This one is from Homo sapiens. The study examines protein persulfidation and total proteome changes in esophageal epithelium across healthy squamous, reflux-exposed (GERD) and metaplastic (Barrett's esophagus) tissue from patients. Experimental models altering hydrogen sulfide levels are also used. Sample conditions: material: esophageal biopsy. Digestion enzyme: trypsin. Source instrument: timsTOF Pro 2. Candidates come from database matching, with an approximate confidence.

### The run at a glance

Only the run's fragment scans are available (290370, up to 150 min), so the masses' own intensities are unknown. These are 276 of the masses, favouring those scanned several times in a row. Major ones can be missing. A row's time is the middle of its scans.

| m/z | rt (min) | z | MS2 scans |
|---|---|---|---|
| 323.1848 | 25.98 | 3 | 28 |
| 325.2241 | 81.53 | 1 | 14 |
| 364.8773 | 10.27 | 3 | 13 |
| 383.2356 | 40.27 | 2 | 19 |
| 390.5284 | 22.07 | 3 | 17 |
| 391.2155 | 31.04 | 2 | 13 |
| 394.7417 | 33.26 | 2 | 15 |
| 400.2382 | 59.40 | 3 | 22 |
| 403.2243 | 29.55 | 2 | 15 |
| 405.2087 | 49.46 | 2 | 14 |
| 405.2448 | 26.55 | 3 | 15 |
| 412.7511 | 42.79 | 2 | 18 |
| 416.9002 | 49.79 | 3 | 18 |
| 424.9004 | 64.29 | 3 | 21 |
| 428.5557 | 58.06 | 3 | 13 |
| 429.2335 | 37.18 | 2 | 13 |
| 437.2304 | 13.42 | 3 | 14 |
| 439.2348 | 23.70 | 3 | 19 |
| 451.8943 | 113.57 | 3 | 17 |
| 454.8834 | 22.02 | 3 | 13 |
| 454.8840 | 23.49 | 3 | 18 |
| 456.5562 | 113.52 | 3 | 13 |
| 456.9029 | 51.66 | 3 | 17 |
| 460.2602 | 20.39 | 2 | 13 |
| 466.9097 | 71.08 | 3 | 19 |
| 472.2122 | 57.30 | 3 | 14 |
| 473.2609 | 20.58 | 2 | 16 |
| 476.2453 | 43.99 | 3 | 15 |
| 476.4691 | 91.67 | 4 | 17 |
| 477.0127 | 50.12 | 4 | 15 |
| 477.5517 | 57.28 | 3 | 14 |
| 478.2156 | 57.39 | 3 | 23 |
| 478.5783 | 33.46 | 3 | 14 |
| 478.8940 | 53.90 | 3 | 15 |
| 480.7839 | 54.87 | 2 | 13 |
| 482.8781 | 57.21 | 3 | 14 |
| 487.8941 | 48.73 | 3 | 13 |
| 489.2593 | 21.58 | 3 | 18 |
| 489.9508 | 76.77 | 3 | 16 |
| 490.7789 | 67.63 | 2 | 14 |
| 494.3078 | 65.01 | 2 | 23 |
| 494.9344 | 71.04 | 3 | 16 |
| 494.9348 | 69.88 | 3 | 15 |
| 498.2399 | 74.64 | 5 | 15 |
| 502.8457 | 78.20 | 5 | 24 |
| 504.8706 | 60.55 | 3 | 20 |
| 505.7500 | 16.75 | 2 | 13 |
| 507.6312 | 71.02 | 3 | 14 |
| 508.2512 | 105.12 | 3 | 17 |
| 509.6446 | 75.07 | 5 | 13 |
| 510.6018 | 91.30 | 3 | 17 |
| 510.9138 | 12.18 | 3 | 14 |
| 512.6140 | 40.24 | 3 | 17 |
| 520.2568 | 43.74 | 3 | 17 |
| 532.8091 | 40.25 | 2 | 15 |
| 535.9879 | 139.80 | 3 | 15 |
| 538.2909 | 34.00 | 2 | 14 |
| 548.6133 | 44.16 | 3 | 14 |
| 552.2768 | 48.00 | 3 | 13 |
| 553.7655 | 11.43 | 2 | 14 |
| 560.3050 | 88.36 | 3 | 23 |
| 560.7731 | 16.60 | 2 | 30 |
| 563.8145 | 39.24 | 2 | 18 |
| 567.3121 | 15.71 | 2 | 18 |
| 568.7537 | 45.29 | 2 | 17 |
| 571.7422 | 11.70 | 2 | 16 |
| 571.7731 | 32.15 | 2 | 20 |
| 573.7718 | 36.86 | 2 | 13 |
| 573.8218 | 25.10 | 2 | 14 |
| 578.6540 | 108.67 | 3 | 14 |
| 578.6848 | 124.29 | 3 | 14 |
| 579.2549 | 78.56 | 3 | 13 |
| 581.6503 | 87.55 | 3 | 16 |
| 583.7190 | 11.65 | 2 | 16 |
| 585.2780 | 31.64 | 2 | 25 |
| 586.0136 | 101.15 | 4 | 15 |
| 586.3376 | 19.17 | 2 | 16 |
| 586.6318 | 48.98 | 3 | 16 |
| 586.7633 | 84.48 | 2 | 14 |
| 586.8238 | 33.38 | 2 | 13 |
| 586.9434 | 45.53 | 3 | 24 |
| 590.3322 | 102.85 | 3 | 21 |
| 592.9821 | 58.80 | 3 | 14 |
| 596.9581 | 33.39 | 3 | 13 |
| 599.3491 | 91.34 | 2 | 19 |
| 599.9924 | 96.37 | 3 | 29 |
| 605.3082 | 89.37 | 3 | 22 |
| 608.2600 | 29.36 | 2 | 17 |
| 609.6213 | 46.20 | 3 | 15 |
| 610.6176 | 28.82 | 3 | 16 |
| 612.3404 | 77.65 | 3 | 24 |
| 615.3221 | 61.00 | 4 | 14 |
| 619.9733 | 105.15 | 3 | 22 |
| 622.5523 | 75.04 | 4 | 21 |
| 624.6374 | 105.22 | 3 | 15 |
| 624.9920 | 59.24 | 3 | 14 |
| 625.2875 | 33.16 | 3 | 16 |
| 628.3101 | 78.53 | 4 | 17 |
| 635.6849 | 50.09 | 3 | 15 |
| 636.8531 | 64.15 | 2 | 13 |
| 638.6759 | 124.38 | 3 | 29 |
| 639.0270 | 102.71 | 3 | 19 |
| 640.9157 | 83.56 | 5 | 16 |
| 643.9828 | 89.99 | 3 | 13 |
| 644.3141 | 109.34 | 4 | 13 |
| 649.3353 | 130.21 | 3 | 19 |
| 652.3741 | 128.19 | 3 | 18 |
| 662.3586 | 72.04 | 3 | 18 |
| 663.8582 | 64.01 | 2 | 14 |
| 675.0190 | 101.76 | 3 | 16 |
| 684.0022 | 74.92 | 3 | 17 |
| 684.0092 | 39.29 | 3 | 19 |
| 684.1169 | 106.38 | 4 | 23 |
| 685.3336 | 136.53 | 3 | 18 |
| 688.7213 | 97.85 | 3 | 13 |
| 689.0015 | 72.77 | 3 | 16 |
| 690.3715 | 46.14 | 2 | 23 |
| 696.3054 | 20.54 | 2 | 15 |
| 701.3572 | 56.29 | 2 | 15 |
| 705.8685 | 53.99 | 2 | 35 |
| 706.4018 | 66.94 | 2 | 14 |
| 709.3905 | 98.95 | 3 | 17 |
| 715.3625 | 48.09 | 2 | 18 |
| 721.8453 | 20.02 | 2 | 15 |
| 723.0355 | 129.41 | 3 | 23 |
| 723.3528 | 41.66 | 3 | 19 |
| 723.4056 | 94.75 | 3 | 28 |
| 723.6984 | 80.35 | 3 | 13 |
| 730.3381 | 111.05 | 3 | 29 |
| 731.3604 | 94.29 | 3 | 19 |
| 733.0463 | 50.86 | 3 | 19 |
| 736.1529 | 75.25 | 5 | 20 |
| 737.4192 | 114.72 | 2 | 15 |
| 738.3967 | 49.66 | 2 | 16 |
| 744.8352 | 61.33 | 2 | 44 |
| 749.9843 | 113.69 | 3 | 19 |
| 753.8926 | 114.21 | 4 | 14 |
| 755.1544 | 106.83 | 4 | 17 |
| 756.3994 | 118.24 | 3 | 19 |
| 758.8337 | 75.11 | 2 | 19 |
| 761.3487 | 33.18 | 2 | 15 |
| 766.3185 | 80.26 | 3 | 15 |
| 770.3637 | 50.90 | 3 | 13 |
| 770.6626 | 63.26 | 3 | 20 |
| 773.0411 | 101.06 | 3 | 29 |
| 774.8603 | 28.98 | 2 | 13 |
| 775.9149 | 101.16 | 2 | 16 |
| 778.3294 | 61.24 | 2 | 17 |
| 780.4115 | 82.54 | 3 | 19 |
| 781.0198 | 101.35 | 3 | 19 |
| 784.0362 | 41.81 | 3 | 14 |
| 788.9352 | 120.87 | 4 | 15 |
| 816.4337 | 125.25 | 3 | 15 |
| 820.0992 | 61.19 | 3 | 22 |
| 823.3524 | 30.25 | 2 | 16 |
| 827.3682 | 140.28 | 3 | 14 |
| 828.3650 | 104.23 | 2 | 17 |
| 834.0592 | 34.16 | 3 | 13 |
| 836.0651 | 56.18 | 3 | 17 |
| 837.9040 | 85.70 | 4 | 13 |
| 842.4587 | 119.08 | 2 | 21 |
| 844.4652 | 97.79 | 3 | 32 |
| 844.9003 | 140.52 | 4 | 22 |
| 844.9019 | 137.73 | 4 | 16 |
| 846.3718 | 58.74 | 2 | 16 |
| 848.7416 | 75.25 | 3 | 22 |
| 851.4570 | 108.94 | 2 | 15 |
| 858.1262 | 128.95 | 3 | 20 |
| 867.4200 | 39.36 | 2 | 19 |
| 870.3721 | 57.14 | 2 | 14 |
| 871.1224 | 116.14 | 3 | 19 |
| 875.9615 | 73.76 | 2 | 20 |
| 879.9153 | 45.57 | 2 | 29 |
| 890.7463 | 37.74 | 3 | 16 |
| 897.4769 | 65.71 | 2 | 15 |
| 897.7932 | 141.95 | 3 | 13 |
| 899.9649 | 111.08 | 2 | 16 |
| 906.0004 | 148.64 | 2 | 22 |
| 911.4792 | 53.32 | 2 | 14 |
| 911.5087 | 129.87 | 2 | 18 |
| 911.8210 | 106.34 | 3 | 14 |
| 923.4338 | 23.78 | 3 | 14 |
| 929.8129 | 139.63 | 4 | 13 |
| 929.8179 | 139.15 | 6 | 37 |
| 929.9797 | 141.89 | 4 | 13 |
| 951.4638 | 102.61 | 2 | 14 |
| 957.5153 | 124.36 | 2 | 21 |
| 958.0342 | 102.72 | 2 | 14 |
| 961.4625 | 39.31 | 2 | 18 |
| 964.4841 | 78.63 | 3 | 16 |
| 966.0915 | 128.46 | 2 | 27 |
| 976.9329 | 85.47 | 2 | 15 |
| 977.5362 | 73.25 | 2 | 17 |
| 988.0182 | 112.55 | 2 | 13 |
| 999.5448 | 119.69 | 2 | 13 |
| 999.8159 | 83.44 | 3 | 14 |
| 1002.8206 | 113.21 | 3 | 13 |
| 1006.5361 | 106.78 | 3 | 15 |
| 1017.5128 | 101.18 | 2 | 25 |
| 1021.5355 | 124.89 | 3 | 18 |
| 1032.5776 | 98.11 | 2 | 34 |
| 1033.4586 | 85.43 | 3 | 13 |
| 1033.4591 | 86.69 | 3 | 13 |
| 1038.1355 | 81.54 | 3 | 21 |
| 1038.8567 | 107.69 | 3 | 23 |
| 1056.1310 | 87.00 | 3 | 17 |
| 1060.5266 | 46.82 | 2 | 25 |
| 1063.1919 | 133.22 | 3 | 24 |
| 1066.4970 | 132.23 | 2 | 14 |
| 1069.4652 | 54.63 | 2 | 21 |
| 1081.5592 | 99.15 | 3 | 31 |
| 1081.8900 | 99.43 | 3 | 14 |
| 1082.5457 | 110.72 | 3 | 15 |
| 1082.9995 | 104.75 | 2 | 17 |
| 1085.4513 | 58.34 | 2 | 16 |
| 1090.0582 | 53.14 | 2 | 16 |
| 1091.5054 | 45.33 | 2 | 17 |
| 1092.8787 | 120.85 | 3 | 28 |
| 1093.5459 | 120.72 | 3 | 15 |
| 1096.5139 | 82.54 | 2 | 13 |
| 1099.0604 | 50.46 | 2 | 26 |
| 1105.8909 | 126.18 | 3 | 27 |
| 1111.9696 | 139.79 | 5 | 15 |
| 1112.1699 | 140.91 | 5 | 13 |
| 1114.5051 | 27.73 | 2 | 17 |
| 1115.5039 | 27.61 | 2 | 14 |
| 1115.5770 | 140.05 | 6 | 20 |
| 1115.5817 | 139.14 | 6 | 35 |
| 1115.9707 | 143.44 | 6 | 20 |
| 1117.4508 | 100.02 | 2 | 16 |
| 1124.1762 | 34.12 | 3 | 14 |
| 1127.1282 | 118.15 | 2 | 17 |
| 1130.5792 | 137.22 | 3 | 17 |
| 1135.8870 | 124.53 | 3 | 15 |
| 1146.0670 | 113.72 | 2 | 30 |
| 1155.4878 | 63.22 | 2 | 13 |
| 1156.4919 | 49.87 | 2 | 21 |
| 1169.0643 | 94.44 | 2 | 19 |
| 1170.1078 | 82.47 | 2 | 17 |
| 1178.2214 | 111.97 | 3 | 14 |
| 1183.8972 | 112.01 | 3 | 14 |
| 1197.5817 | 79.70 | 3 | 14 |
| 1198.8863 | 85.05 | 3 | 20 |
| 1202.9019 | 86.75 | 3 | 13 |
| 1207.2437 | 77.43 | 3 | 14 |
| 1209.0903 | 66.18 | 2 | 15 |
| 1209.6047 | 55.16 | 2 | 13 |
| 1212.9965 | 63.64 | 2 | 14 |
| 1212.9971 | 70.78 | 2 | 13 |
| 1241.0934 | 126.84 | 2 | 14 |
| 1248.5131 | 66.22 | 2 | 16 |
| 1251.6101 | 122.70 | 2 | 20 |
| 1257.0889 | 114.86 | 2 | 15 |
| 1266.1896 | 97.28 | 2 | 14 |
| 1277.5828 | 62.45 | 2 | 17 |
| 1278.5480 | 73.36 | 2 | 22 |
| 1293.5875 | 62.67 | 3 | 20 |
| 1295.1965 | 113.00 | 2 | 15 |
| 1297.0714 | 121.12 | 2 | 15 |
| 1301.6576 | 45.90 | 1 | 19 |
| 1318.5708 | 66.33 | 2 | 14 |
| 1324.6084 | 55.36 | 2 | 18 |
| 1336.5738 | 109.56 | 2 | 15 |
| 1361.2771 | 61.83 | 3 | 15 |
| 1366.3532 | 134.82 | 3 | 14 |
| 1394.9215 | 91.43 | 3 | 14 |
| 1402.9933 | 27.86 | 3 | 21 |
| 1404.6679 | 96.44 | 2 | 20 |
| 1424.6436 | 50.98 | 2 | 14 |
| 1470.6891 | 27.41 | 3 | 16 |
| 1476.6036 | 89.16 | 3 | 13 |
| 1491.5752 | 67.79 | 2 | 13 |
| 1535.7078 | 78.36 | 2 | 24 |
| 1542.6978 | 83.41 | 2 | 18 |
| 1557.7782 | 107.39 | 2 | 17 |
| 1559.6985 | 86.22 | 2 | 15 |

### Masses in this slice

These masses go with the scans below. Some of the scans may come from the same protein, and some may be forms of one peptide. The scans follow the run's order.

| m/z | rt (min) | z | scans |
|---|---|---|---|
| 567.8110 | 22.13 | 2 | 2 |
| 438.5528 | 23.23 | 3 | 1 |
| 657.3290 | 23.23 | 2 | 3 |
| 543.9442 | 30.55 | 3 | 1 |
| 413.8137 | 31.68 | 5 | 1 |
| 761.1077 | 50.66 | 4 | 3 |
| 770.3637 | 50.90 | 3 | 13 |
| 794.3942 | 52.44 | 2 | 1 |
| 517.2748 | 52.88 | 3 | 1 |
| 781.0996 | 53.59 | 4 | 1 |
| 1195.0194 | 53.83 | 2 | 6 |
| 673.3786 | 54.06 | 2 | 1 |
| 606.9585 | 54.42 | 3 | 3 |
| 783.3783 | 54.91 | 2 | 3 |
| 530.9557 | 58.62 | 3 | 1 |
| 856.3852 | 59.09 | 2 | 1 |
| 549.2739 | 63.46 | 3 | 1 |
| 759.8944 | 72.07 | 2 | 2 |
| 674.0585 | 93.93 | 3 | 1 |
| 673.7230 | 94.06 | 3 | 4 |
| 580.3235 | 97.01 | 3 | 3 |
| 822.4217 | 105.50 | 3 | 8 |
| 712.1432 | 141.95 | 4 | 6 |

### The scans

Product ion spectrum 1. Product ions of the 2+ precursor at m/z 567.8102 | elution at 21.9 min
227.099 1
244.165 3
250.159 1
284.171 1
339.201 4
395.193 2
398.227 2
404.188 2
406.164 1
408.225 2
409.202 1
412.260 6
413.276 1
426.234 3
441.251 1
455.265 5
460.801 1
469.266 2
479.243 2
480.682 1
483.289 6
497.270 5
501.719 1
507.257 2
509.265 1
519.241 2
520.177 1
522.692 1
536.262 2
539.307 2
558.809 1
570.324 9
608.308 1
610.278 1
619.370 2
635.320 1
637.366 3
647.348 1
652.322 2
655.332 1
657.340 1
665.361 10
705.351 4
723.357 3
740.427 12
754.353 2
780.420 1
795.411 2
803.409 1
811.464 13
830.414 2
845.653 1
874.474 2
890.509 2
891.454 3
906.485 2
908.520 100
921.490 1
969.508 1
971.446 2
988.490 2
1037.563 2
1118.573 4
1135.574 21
Candidates, best first:
1. PEPAK[Acetyl]SAPAPK 99%
Source protein: Histone H2B type 1-C/E/F/G/I (H2BC4, P62807) (or a close relative)
Peak identities: 244.17 y2; 412.26 y4; 483.29 y5; 570.32 y6; 740.43 y7; 811.46 y8; 908.52 y9; 1037.56 y10; 227.10 b2; 395.19 b4; 652.32 b6; 723.36 b7; 891.45 b9; 890.51 y9-H2O; 705.35 b7-H2O; 803.41 b8-NH3; 558.81 precursor-H2O++; 339.20 PAK[Acetyl] internal; 426.23 PAK[Acetyl]S internal; 497.27 PAK[Acetyl]SA internal

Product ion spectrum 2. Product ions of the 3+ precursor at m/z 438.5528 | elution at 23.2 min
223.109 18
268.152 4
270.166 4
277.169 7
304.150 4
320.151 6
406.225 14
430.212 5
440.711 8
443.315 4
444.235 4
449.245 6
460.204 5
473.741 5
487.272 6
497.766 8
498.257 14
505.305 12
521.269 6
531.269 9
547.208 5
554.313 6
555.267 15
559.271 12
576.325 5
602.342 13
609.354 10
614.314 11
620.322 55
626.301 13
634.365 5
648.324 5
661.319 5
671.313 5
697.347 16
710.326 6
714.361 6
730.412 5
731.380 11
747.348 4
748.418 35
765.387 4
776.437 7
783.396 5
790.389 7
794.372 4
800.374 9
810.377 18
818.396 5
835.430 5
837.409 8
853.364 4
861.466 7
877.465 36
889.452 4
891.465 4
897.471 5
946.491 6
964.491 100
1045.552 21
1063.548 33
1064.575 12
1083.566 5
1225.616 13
Candidates, best first:
1. SYVSEKDVTSAK 99%
Source protein: Leucine-rich PPR motif-containing protein, mitochondrial (LRPPRC, P42704)
Peak identities: 406.23 y4; 505.31 y5; 620.32 y6; 748.42 y7; 877.47 y8; 964.49 y9; 1063.55 y10; 730.41 y7-H2O; 731.38 y7-NH3; 946.49 y9-H2O; 473.74 y9-H2O++; 1045.55 y10-H2O; 223.11 a2; 460.20 SEKD internal

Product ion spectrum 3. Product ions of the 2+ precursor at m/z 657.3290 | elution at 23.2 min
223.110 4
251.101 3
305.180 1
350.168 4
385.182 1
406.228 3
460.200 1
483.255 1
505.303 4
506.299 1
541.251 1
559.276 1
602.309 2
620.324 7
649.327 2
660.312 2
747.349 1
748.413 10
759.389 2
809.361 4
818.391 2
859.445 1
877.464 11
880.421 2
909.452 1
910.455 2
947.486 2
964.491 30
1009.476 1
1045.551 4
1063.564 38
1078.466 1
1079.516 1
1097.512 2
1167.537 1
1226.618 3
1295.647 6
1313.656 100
Same neutral mass as scan 2, in a different charge state and at about the same time. Recurring here: that scan's y4, y5, y6, y7, y8, y9 and y10.
Candidates, best first:
1. SYVSEKDVTSAK 99%
Source protein: Leucine-rich PPR motif-containing protein, mitochondrial (LRPPRC, P42704)
Peak identities: 305.18 y3; 406.23 y4; 505.30 y5; 620.32 y6; 748.41 y7; 877.46 y8; 964.49 y9; 1063.56 y10; 1226.62 y11; 251.10 b2; 350.17 b3; 809.36 b7; 1009.48 b9; 1167.54 b11; 602.31 y6-H2O; 859.45 y8-H2O; 1045.55 y10-H2O; 223.11 a2; 1313.66 precursor; 460.20 SEKD internal

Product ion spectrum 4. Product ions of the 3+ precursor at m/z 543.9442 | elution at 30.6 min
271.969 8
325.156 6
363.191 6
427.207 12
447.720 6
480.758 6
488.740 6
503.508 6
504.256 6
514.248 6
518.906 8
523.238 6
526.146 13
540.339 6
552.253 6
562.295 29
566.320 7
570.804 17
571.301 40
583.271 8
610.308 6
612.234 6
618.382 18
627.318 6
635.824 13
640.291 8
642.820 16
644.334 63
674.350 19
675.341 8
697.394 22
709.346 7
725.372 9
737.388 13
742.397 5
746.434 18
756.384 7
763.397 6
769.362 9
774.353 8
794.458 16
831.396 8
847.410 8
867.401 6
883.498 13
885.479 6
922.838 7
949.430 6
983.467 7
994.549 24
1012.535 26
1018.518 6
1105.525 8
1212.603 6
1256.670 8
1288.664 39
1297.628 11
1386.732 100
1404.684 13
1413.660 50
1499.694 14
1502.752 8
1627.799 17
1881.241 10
Candidates, best first:
1. ENVFQEHQTLKEK 99%
Source protein: Src substrate cortactin (CTTN, Q14247)
Peak identities: 618.38 y5; 746.43 y6; 883.50 y7; 1012.54 y8; 570.80 y9++; 644.33 y10++; 1386.73 y11; 562.30 y9-NH3++; 635.82 y10-NH3++; 325.16 b3-H2O

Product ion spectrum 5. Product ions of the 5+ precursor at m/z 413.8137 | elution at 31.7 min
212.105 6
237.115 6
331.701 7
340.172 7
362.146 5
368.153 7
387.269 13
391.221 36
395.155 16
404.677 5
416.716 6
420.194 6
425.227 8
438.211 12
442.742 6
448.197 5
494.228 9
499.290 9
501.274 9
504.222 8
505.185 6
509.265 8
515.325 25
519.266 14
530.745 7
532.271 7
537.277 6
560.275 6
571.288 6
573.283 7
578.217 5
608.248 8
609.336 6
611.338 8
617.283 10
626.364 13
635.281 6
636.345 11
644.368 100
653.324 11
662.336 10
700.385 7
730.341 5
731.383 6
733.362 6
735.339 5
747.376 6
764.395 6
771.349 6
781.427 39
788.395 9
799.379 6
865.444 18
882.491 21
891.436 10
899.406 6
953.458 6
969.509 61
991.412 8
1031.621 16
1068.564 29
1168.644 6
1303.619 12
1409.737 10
Candidates, best first:
1. VM[Oxidation]DVHDGKVVSTHEQVLR 90%
Source protein: Keratin, type I cytoskeletal 14 (KRT14, P02533) (or a close relative), a common contaminant
Peak identities: 387.27 y3; 515.33 y4; 644.37 y5; 781.43 y6; 391.22 y6++; 882.49 y7; 969.51 y8; 1068.56 y9; 560.28 b15+++; 626.36 y5-H2O; 764.40 y6-NH3; 865.44 y7-NH3; 368.15 THE internal

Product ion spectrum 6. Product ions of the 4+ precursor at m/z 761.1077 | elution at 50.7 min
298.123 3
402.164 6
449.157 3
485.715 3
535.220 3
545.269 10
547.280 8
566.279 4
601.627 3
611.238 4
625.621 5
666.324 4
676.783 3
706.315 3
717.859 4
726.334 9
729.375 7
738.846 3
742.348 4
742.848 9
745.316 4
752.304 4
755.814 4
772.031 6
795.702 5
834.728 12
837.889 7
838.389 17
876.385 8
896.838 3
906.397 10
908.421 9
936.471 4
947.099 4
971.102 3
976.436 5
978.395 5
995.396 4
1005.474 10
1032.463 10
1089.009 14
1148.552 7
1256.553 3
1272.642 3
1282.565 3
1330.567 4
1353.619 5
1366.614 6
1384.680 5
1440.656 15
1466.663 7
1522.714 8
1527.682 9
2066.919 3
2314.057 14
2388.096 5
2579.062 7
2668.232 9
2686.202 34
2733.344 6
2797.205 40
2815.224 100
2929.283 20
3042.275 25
Candidates, best first:
1. LLEGEDAHLSSSQFSSGSQSSRDVTSSSR 90%
Source protein: Keratin, type I cytoskeletal 14 (KRT14, P02533) (or a close relative), a common contaminant
Peak identities: 1353.62 y13; 1440.66 y14; 1527.68 y15; 837.89 y16++; 1032.46 y20++; 1089.01 y21++; 726.33 y21+++; 2314.06 y22; 772.03 y22+++; 795.70 y23+++; 2686.20 y26; 2815.22 y27; 1148.55 y22-H2O++; 2668.23 y26-H2O; 2797.21 y27-H2O; 908.42 b18-NH3++; 2388.10 b23-H2O

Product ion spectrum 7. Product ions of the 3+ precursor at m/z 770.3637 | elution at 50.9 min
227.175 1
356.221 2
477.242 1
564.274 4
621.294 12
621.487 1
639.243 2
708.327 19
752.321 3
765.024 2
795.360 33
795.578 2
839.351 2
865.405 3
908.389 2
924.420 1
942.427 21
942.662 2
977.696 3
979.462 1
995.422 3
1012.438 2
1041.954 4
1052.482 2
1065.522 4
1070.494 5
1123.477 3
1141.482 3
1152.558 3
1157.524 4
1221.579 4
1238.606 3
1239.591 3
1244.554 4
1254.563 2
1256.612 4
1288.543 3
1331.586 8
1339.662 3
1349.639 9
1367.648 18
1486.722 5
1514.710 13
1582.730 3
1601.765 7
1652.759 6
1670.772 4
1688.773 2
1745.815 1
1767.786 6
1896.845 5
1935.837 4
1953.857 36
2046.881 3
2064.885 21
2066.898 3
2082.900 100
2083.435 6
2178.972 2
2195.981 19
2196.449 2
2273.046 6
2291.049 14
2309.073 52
Against scan 6, the neutral mass is about 732.33 Da lighter. Moved by the same mass: that scan's y13 to 621.29 (y6 here), y14 to 708.33 (y7 here), y15 to 795.36 (y8 here), y26 to 1953.86 (y19 here), y27 to 2082.90 (y20 here).
Candidates, best first:
1. LLEGEDAHLSSSQFSSGSQSSR 99%
Source protein: Keratin, type I cytoskeletal 14 (KRT14, P02533) (or a close relative), a common contaminant
Peak identities: 477.24 y4; 564.27 y5; 621.29 y6; 708.33 y7; 795.36 y8; 942.43 y9; 1070.49 y10; 1157.52 y11; 1244.55 y12; 1331.59 y13; 1652.76 y16; 1767.79 y17; 1896.85 y18; 1953.86 y19; 2082.90 y20; 1041.95 y20++; 2195.98 y21; 227.18 b2; 356.22 b3; 865.41 b8; 1065.52 b10; 1152.56 b11; 1239.59 b12; 1367.65 b13; 1514.71 b14; 1601.77 b15; 1688.77 b16; 1745.82 b17; 924.42 y9-H2O; 1052.48 y10-H2O; 1935.84 y19-H2O; 2064.89 y20-H2O; 2178.97 y21-NH3; 1221.58 b12-H2O; 1349.64 b13-H2O; 1670.77 b16-H2O; 1486.72 a14; 2309.07 precursor

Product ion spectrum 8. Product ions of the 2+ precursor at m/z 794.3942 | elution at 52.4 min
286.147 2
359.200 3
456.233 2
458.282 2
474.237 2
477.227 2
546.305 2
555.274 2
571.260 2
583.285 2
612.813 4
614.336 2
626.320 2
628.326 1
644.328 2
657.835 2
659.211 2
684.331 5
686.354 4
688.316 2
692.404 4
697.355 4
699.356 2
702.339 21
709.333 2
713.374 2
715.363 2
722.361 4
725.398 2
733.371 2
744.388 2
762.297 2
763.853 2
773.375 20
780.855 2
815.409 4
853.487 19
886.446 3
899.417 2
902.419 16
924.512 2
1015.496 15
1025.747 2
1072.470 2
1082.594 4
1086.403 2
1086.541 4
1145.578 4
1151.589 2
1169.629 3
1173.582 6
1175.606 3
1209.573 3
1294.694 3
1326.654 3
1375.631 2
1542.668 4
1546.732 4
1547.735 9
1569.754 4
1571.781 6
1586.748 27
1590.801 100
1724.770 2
Candidates, best first:
1. VLSDSALEAPEATER 99%
Source protein: Exophilin-5 (EXPH5, Q8NEV8)
Peak identities: 702.34 y6; 773.38 y7; 902.42 y8; 1015.50 y9; 1086.54 y10; 1173.58 y11; 1375.63 y13; 688.32 y13++; 815.41 b8; 886.45 b9; 286.15 y2-H2O; 684.33 y6-H2O; 555.27 b6-H2O
Probable co-eluting peptide: TTTLSGTAPAAGVVPSR/2 at m/z 793.43, with 359.20 y3; 733.37 b8; 853.49 y9; 1082.59 y12; 1169.63 y13

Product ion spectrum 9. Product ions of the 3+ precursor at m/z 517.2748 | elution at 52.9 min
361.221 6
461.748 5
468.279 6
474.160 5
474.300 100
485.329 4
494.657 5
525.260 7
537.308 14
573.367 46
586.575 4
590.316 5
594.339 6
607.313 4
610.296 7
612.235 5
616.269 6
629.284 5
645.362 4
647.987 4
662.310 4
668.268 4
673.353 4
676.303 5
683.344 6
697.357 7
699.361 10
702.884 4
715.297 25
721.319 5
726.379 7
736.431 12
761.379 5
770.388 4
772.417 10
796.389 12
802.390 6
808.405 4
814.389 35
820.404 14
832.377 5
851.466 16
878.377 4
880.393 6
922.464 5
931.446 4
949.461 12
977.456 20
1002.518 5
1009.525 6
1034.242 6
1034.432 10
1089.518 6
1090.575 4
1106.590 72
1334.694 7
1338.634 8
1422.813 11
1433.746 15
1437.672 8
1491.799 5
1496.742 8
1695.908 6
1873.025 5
Candidates, best first:
1. VSEKPSADYVLSVR 99%
Source protein: Protein-tyrosine kinase 6 (PTK6, Q13882)
Peak identities: 361.22 y3; 474.30 y4; 573.37 y5; 736.43 y6; 851.47 y7; 461.75 y8++; 1009.53 y9; 1106.59 y10; 699.36 b7; 814.39 b8; 977.46 b9; 673.35 y12-H2O++; 796.39 b8-H2O; 949.46 a9

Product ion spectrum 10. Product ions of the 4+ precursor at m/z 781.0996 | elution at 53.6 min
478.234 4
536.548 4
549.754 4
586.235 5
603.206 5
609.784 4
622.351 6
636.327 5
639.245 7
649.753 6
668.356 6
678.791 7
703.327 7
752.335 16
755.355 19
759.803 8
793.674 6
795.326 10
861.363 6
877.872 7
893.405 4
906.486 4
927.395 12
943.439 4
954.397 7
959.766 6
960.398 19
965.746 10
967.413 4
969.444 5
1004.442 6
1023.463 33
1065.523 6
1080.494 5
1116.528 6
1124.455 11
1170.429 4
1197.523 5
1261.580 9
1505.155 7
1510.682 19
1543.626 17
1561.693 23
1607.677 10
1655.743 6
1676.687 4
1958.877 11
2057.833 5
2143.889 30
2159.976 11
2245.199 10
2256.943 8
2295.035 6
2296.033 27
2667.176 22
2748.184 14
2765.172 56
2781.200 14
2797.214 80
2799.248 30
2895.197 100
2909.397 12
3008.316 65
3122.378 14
Candidates, best first:
1. LLEGEDAHLSSSQFSS[Phospho]GSQSSRDVTSSSR 20%
2. LLEGEDAHLSSSQFS[Phospho]SGSQSSRDVTSSSR 15%
3. LLEGEDAHLSSSQFSSGS[Phospho]QSSRDVTSSSR 15%
4. LLEGEDAHLSSSQFSSGSQSS[Phospho]RDVTSSSR 10%
5. anything else 40%
Localization is not certain.
Source protein: Keratin, type I cytoskeletal 14 (KRT14, P02533) (or a close relative), a common contaminant, if the peptide is right
Peak identities for the leading candidate: 636.33 y6; 1607.68 y15; 877.87 y16++; 2143.89 y20; 2256.94 y21; 1197.52 y22++; 2895.20 y27; 965.75 y27+++; 3008.32 y28; 1065.52 b10; 755.36 y15-H3PO4++; 795.33 y15-H2O++; 1958.88 y19-H3PO4; 1023.46 y20-H3PO4++; 2296.03 y22-H3PO4; 2748.18 y26-H2O; 2797.21 y27-H3PO4

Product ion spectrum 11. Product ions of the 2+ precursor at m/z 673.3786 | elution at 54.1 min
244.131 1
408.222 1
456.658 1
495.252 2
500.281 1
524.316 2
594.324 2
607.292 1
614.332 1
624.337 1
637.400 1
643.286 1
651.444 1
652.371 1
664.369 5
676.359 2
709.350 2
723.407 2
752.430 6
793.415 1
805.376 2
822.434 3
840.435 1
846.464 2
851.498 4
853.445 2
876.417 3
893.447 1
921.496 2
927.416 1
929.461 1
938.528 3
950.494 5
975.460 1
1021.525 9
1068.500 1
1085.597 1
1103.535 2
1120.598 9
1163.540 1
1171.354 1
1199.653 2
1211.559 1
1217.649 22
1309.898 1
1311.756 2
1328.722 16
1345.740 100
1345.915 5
Candidates, best first:
1. KPVAGALDVSFNK 99%
Source protein: COP9 signalosome complex subunit 8 (COPS8, Q99627)
Peak identities: 408.22 y3; 495.25 y4; 594.32 y5; 709.35 y6; 822.43 y7; 950.49 y9; 1021.53 y10; 1120.60 y11; 1217.65 y12; 524.32 b6; 637.40 b7; 752.43 b8; 851.50 b9; 938.53 b10; 1085.60 b11; 244.13 y2-NH3; 921.50 b10-NH3; 664.37 precursor-H2O++; 1345.74 precursor

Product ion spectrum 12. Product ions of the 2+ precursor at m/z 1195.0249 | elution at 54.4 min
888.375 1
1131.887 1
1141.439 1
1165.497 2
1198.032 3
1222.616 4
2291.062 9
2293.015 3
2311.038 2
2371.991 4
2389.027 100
Candidates, best first:
1. LLEGEDAHLSSSQFSSGS[Phospho]QSSR 5%
2. LLEGEDAHLSSSQFSSGSQS[Phospho]SR 5%
3. LLEGEDAHLSSSQFSS[Phospho]GSQSSR 5%
4. LLEGEDAHLSSSQFSSGSQSS[Phospho]R 5%
5. anything else 80%
Localization is not certain.
Source protein: Keratin, type I cytoskeletal 14 (KRT14, P02533) (or a close relative), a common contaminant, if the peptide is right
Peak identities for the leading candidate: 2389.03 precursor

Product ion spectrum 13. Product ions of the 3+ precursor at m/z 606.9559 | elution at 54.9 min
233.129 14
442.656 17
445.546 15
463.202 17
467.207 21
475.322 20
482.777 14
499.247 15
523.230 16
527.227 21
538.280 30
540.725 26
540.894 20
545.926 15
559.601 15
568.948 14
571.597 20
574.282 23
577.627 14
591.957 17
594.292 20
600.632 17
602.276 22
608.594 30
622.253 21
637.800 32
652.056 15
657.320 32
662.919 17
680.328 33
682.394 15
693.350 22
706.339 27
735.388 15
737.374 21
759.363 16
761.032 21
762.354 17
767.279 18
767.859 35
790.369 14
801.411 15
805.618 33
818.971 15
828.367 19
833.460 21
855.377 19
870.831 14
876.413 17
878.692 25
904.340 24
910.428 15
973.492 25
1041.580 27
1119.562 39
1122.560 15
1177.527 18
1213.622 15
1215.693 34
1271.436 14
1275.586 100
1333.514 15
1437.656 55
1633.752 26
Candidates, best first:
1. GQVPYPGM[Oxidation]SNHEAFLR 90%
Source protein: Protein-tyrosine kinase 6 (PTK6, Q13882)
Peak identities: 973.49 y8; 1177.53 y10; 637.80 y11++; 1437.66 y12; 767.86 y13++; 1633.75 y14; 828.37 b8-H2O

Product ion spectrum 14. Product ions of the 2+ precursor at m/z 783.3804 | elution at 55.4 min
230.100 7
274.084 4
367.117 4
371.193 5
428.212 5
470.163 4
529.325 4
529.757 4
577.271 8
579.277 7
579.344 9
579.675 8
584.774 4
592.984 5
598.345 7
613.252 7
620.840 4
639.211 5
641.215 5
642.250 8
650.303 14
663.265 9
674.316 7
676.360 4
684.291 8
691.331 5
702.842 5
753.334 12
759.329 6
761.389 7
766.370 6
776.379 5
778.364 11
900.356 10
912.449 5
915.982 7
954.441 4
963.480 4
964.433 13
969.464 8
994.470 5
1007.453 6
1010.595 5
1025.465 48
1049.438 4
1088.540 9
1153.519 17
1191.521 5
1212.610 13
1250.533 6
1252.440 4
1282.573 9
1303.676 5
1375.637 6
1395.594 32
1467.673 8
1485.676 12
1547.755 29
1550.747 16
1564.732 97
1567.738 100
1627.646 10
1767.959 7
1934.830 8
Candidates, best first: unknown

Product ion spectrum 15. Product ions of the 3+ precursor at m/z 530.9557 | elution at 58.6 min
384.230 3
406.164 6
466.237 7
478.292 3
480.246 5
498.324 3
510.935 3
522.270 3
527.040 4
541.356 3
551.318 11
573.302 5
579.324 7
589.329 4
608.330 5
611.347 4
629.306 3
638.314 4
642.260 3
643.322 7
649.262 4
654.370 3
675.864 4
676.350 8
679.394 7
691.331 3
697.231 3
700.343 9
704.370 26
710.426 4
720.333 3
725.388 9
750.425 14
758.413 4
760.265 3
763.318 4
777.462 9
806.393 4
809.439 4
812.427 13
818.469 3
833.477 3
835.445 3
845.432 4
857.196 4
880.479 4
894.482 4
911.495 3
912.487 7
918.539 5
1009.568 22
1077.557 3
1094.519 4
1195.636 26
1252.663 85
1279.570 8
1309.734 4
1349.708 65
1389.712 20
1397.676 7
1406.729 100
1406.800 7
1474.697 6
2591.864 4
Candidates, best first:
1. ALGPGGELEPERLPR 99%
Source protein: Vacuolar ATPase assembly protein VMA12 (VMA12, Q8N511)
Peak identities: 541.36 y4; 384.23 y6++; 1009.57 y8; 1195.64 y10; 1252.66 y11; 1349.71 y12; 1406.73 y13; 750.43 y6-NH3; 589.33 y10-H2O++; 1389.71 y13-NH3; 806.39 b9-H2O

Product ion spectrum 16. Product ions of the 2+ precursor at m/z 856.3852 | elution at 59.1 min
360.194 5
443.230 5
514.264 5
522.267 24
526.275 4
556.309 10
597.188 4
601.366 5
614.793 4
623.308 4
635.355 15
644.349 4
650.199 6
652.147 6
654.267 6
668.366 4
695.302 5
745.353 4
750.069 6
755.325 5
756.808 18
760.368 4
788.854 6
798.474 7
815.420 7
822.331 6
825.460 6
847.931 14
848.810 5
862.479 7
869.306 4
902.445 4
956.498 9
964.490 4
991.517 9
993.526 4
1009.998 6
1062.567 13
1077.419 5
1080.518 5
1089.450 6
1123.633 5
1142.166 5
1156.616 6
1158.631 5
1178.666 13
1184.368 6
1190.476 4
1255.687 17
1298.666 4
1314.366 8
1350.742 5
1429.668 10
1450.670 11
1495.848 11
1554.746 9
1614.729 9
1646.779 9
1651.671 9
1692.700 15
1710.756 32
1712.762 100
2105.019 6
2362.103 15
Candidates, best first:
1. AGDM[Dioxidation]ENAENILTVM[Oxidation]R 35%
2. anything else 65%
Source protein: Leucine-rich PPR motif-containing protein, mitochondrial (LRPPRC, P42704), if the peptide is right
Peak identities: 522.27 y4; 635.36 y5; 862.48 y7; 991.52 y8; 1062.57 y9; 650.20 b6; 1077.42 b10; 1190.48 b11; 798.47 y7-CH4SO; 1450.67 y12-H2O

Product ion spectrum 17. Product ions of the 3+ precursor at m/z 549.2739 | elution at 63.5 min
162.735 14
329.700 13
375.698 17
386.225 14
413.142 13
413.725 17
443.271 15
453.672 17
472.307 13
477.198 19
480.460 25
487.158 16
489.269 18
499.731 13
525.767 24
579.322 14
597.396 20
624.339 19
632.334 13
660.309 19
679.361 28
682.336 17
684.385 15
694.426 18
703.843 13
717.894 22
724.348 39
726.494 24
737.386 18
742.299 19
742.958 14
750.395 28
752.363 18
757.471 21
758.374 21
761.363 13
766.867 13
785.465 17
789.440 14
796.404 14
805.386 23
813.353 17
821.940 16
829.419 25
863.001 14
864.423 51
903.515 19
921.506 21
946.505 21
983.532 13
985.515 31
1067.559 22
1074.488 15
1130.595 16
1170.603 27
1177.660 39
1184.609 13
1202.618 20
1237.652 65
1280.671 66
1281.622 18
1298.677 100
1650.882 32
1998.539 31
Candidates, best first: unidentified

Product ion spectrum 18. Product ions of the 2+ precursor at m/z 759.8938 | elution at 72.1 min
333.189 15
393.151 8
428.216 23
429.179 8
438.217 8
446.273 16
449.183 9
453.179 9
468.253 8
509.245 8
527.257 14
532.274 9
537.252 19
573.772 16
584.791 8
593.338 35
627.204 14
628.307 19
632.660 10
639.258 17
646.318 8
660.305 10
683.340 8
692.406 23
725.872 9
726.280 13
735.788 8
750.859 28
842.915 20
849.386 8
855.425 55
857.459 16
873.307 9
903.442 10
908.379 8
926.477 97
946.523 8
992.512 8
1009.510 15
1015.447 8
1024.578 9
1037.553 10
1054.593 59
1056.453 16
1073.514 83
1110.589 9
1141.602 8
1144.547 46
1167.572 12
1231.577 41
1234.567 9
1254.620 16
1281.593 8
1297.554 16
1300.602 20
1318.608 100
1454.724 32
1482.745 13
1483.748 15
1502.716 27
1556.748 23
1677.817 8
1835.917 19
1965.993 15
Candidates, best first: unknown

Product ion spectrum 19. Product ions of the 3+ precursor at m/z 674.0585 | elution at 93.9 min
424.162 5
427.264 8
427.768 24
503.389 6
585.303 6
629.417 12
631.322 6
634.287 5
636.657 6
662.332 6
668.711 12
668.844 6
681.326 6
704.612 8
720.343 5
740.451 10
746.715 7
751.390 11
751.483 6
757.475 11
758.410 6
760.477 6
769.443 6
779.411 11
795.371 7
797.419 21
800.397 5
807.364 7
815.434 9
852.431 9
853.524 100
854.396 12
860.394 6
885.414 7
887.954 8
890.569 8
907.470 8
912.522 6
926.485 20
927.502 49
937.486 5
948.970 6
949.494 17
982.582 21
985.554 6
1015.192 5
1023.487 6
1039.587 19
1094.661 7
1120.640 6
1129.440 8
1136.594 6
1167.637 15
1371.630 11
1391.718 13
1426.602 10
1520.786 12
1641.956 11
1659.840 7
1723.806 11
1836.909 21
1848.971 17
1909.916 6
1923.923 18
Candidates, best first: unassigned

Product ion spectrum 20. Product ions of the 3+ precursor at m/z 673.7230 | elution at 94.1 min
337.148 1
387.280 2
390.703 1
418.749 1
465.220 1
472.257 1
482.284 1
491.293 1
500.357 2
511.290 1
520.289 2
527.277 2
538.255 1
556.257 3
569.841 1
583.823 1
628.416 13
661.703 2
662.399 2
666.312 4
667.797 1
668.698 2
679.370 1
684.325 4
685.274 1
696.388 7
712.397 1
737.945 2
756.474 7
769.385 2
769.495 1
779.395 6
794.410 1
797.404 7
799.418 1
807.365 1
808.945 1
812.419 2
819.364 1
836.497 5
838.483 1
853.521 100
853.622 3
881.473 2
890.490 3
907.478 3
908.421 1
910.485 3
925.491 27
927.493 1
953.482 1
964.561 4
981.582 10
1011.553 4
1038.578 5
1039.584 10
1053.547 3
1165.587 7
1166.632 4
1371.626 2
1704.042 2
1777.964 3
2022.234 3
Candidates, best first:
1. LKPEDITQIQPQQLVLR 99%
Source protein: Integrin beta-1 (ITGB1, P05556)
Peak identities: 500.36 y4; 628.42 y5; 756.47 y6; 853.52 y7; 981.58 y8; 491.29 y8++; 662.40 y11++; 1777.96 y15; 696.39 b6; 925.49 b8; 1038.58 b9; 1166.63 b10; 583.82 b10++; 836.50 y7-NH3; 418.75 y7-NH3++; 964.56 y8-NH3; 679.37 b6-NH3; 390.70 b7-NH3++; 907.48 b8-H2O; 511.29 b9-NH3++; 556.26 PEDIT internal

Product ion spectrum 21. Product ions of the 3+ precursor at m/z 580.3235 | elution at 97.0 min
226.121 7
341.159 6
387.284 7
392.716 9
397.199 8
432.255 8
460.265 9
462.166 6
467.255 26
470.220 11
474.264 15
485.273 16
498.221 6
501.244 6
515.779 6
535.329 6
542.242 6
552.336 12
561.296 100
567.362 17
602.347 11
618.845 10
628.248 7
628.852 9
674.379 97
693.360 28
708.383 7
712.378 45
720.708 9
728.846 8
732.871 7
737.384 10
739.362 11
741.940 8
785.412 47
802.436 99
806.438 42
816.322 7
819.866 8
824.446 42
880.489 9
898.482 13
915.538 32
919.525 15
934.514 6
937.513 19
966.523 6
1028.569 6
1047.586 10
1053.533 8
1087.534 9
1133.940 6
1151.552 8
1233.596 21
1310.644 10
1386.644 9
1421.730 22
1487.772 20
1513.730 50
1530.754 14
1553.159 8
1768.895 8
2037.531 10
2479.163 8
Candidates, best first:
1. EQKVPEILQLSDALR 90%
Source protein: Cysteine--tRNA ligase, cytoplasmic (CARS1, P49589)
Peak identities: 474.26 y4; 561.30 y5; 674.38 y6; 802.44 y7; 485.27 b4; 824.45 b7; 785.41 y7-NH3; 392.72 y7-H2O++; 618.85 y11-H2O++; 467.26 b4-H2O; 806.44 b7-H2O; 919.53 b8-H2O; 460.27 b8-H2O++; 1047.59 b9-H2O

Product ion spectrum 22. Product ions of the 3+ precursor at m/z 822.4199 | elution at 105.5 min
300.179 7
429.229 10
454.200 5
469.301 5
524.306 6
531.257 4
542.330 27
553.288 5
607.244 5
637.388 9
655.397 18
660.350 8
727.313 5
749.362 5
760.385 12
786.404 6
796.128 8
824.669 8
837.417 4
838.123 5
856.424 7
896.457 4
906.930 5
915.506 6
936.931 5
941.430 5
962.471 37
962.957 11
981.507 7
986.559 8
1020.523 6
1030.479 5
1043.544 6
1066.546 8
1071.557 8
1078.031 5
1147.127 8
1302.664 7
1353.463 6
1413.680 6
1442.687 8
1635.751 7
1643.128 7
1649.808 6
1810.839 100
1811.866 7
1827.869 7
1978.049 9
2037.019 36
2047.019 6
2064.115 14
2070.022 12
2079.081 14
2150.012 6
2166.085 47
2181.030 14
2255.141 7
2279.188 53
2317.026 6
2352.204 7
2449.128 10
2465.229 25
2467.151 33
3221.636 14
Candidates, best first:
1. SVLELIPELNEKEEAYNSLM[Oxidation]K 90%
Source protein: Leucine-rich PPR motif-containing protein, mitochondrial (LRPPRC, P42704)
Peak identities: 1810.84 y15; 962.47 y16++; 2037.02 y17; 2166.09 y18; 2279.19 y19; 760.39 y19+++; 429.23 b4; 655.40 b6; 1649.81 y14-CH4SO; 524.31 b5-H2O; 637.39 b6-H2O; 1078.03 b19-NH3++; 2255.14 b20-CH4SO; 469.30 LELI internal

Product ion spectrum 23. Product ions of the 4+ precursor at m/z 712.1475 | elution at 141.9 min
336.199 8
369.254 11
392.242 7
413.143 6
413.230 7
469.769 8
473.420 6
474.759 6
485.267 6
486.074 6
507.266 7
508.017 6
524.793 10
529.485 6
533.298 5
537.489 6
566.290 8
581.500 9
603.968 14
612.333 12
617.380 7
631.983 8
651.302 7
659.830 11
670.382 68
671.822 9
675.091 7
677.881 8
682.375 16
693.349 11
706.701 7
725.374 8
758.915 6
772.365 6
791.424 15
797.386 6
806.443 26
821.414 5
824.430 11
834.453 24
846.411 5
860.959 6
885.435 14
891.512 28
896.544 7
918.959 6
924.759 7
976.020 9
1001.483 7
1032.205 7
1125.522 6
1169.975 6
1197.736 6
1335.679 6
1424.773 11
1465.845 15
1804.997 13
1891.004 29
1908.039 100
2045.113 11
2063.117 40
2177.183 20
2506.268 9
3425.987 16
Candidates, best first:
1. EQKVPEILQLSDALRDNILPELGVR 90%
Source protein: Cysteine--tRNA ligase, cytoplasmic (CARS1, P49589)
Peak identities: 670.38 y6; 392.24 y7++; 896.54 y8; 1465.85 y13; 834.45 y15++; 485.27 b4; 533.30 b9++; 2063.12 b18; 1891.00 y17-H2O; 693.35 b6-H2O; 806.44 b7-H2O; 524.79 b9-NH3++; 2045.11 b18-H2O

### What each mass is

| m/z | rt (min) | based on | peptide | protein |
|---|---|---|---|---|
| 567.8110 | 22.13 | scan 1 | PEPAK[Acetyl]SAPAPK | H2BC4 (or a close relative) |
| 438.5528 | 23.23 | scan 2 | SYVSEKDVTSAK | LRPPRC |
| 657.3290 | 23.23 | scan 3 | SYVSEKDVTSAK | LRPPRC |
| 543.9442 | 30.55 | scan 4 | ENVFQEHQTLKEK | CTTN |
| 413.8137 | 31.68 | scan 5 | VM[Oxidation]DVHDGKVVSTHEQVLR | KRT14 (or a close relative), a contaminant |
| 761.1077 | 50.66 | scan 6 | LLEGEDAHLSSSQFSSGSQSSRDVTSSSR | KRT14 (or a close relative), a contaminant |
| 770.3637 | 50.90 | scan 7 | LLEGEDAHLSSSQFSSGSQSSR | KRT14 (or a close relative), a contaminant |
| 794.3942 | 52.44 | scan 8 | VLSDSALEAPEATER | EXPH5 |
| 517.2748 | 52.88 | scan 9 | VSEKPSADYVLSVR | PTK6 |
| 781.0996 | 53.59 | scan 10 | LLEGEDAHLSSSQFSS[Phospho]GSQSSRDVTSSSR (only a guess) | KRT14 (or a close relative), a contaminant, if the peptide is right |
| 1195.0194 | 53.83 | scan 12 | LLEGEDAHLSSSQFSSGS[Phospho]QSSR (only a guess) | KRT14 (or a close relative), a contaminant, if the peptide is right |
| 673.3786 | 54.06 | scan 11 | KPVAGALDVSFNK | COPS8 |
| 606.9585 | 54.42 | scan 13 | GQVPYPGM[Oxidation]SNHEAFLR | PTK6 |
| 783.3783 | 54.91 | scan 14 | unknown | - |
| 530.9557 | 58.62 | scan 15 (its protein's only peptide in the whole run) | ALGPGGELEPERLPR | VMA12 (rests on one peptide) |
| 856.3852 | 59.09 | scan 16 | AGDM[Dioxidation]ENAENILTVM[Oxidation]R (only a guess) | LRPPRC, if the peptide is right |
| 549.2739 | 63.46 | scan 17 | unknown | - |
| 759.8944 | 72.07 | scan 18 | unknown | - |
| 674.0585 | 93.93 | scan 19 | unknown | - |
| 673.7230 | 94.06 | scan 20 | LKPEDITQIQPQQLVLR | ITGB1 |
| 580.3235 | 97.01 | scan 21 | EQKVPEILQLSDALR | CARS1 |
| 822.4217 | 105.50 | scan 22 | SVLELIPELNEKEEAYNSLM[Oxidation]K | LRPPRC |
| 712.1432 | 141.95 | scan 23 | EQKVPEILQLSDALRDNILPELGVR | CARS1 |

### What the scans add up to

- Scans 2, 3 and 22: 2 peptides of Leucine-rich PPR motif-containing protein, mitochondrial (LRPPRC, P42704). These scans cover residues 1306-1338 of its 1394 residues. Scan 16 may belong here too.
- Scans 5, 6 and 7: 3 peptides of Keratin, type I cytoskeletal 14 (KRT14, P02533), a common contaminant. These scans cover residues 418-446 and 452-469 of its 472 residues. Scans 10 and 12 may belong here too.
- Scans 9 and 13: 2 peptides of Protein-tyrosine kinase 6 (PTK6, Q13882). These scans cover residues 106-119 and 384-399 of its 451 residues.
- Scans 21 and 23: 2 peptides of Cysteine--tRNA ligase, cytoplasmic (CARS1, P49589). These scans cover residues 604-628 of its 748 residues.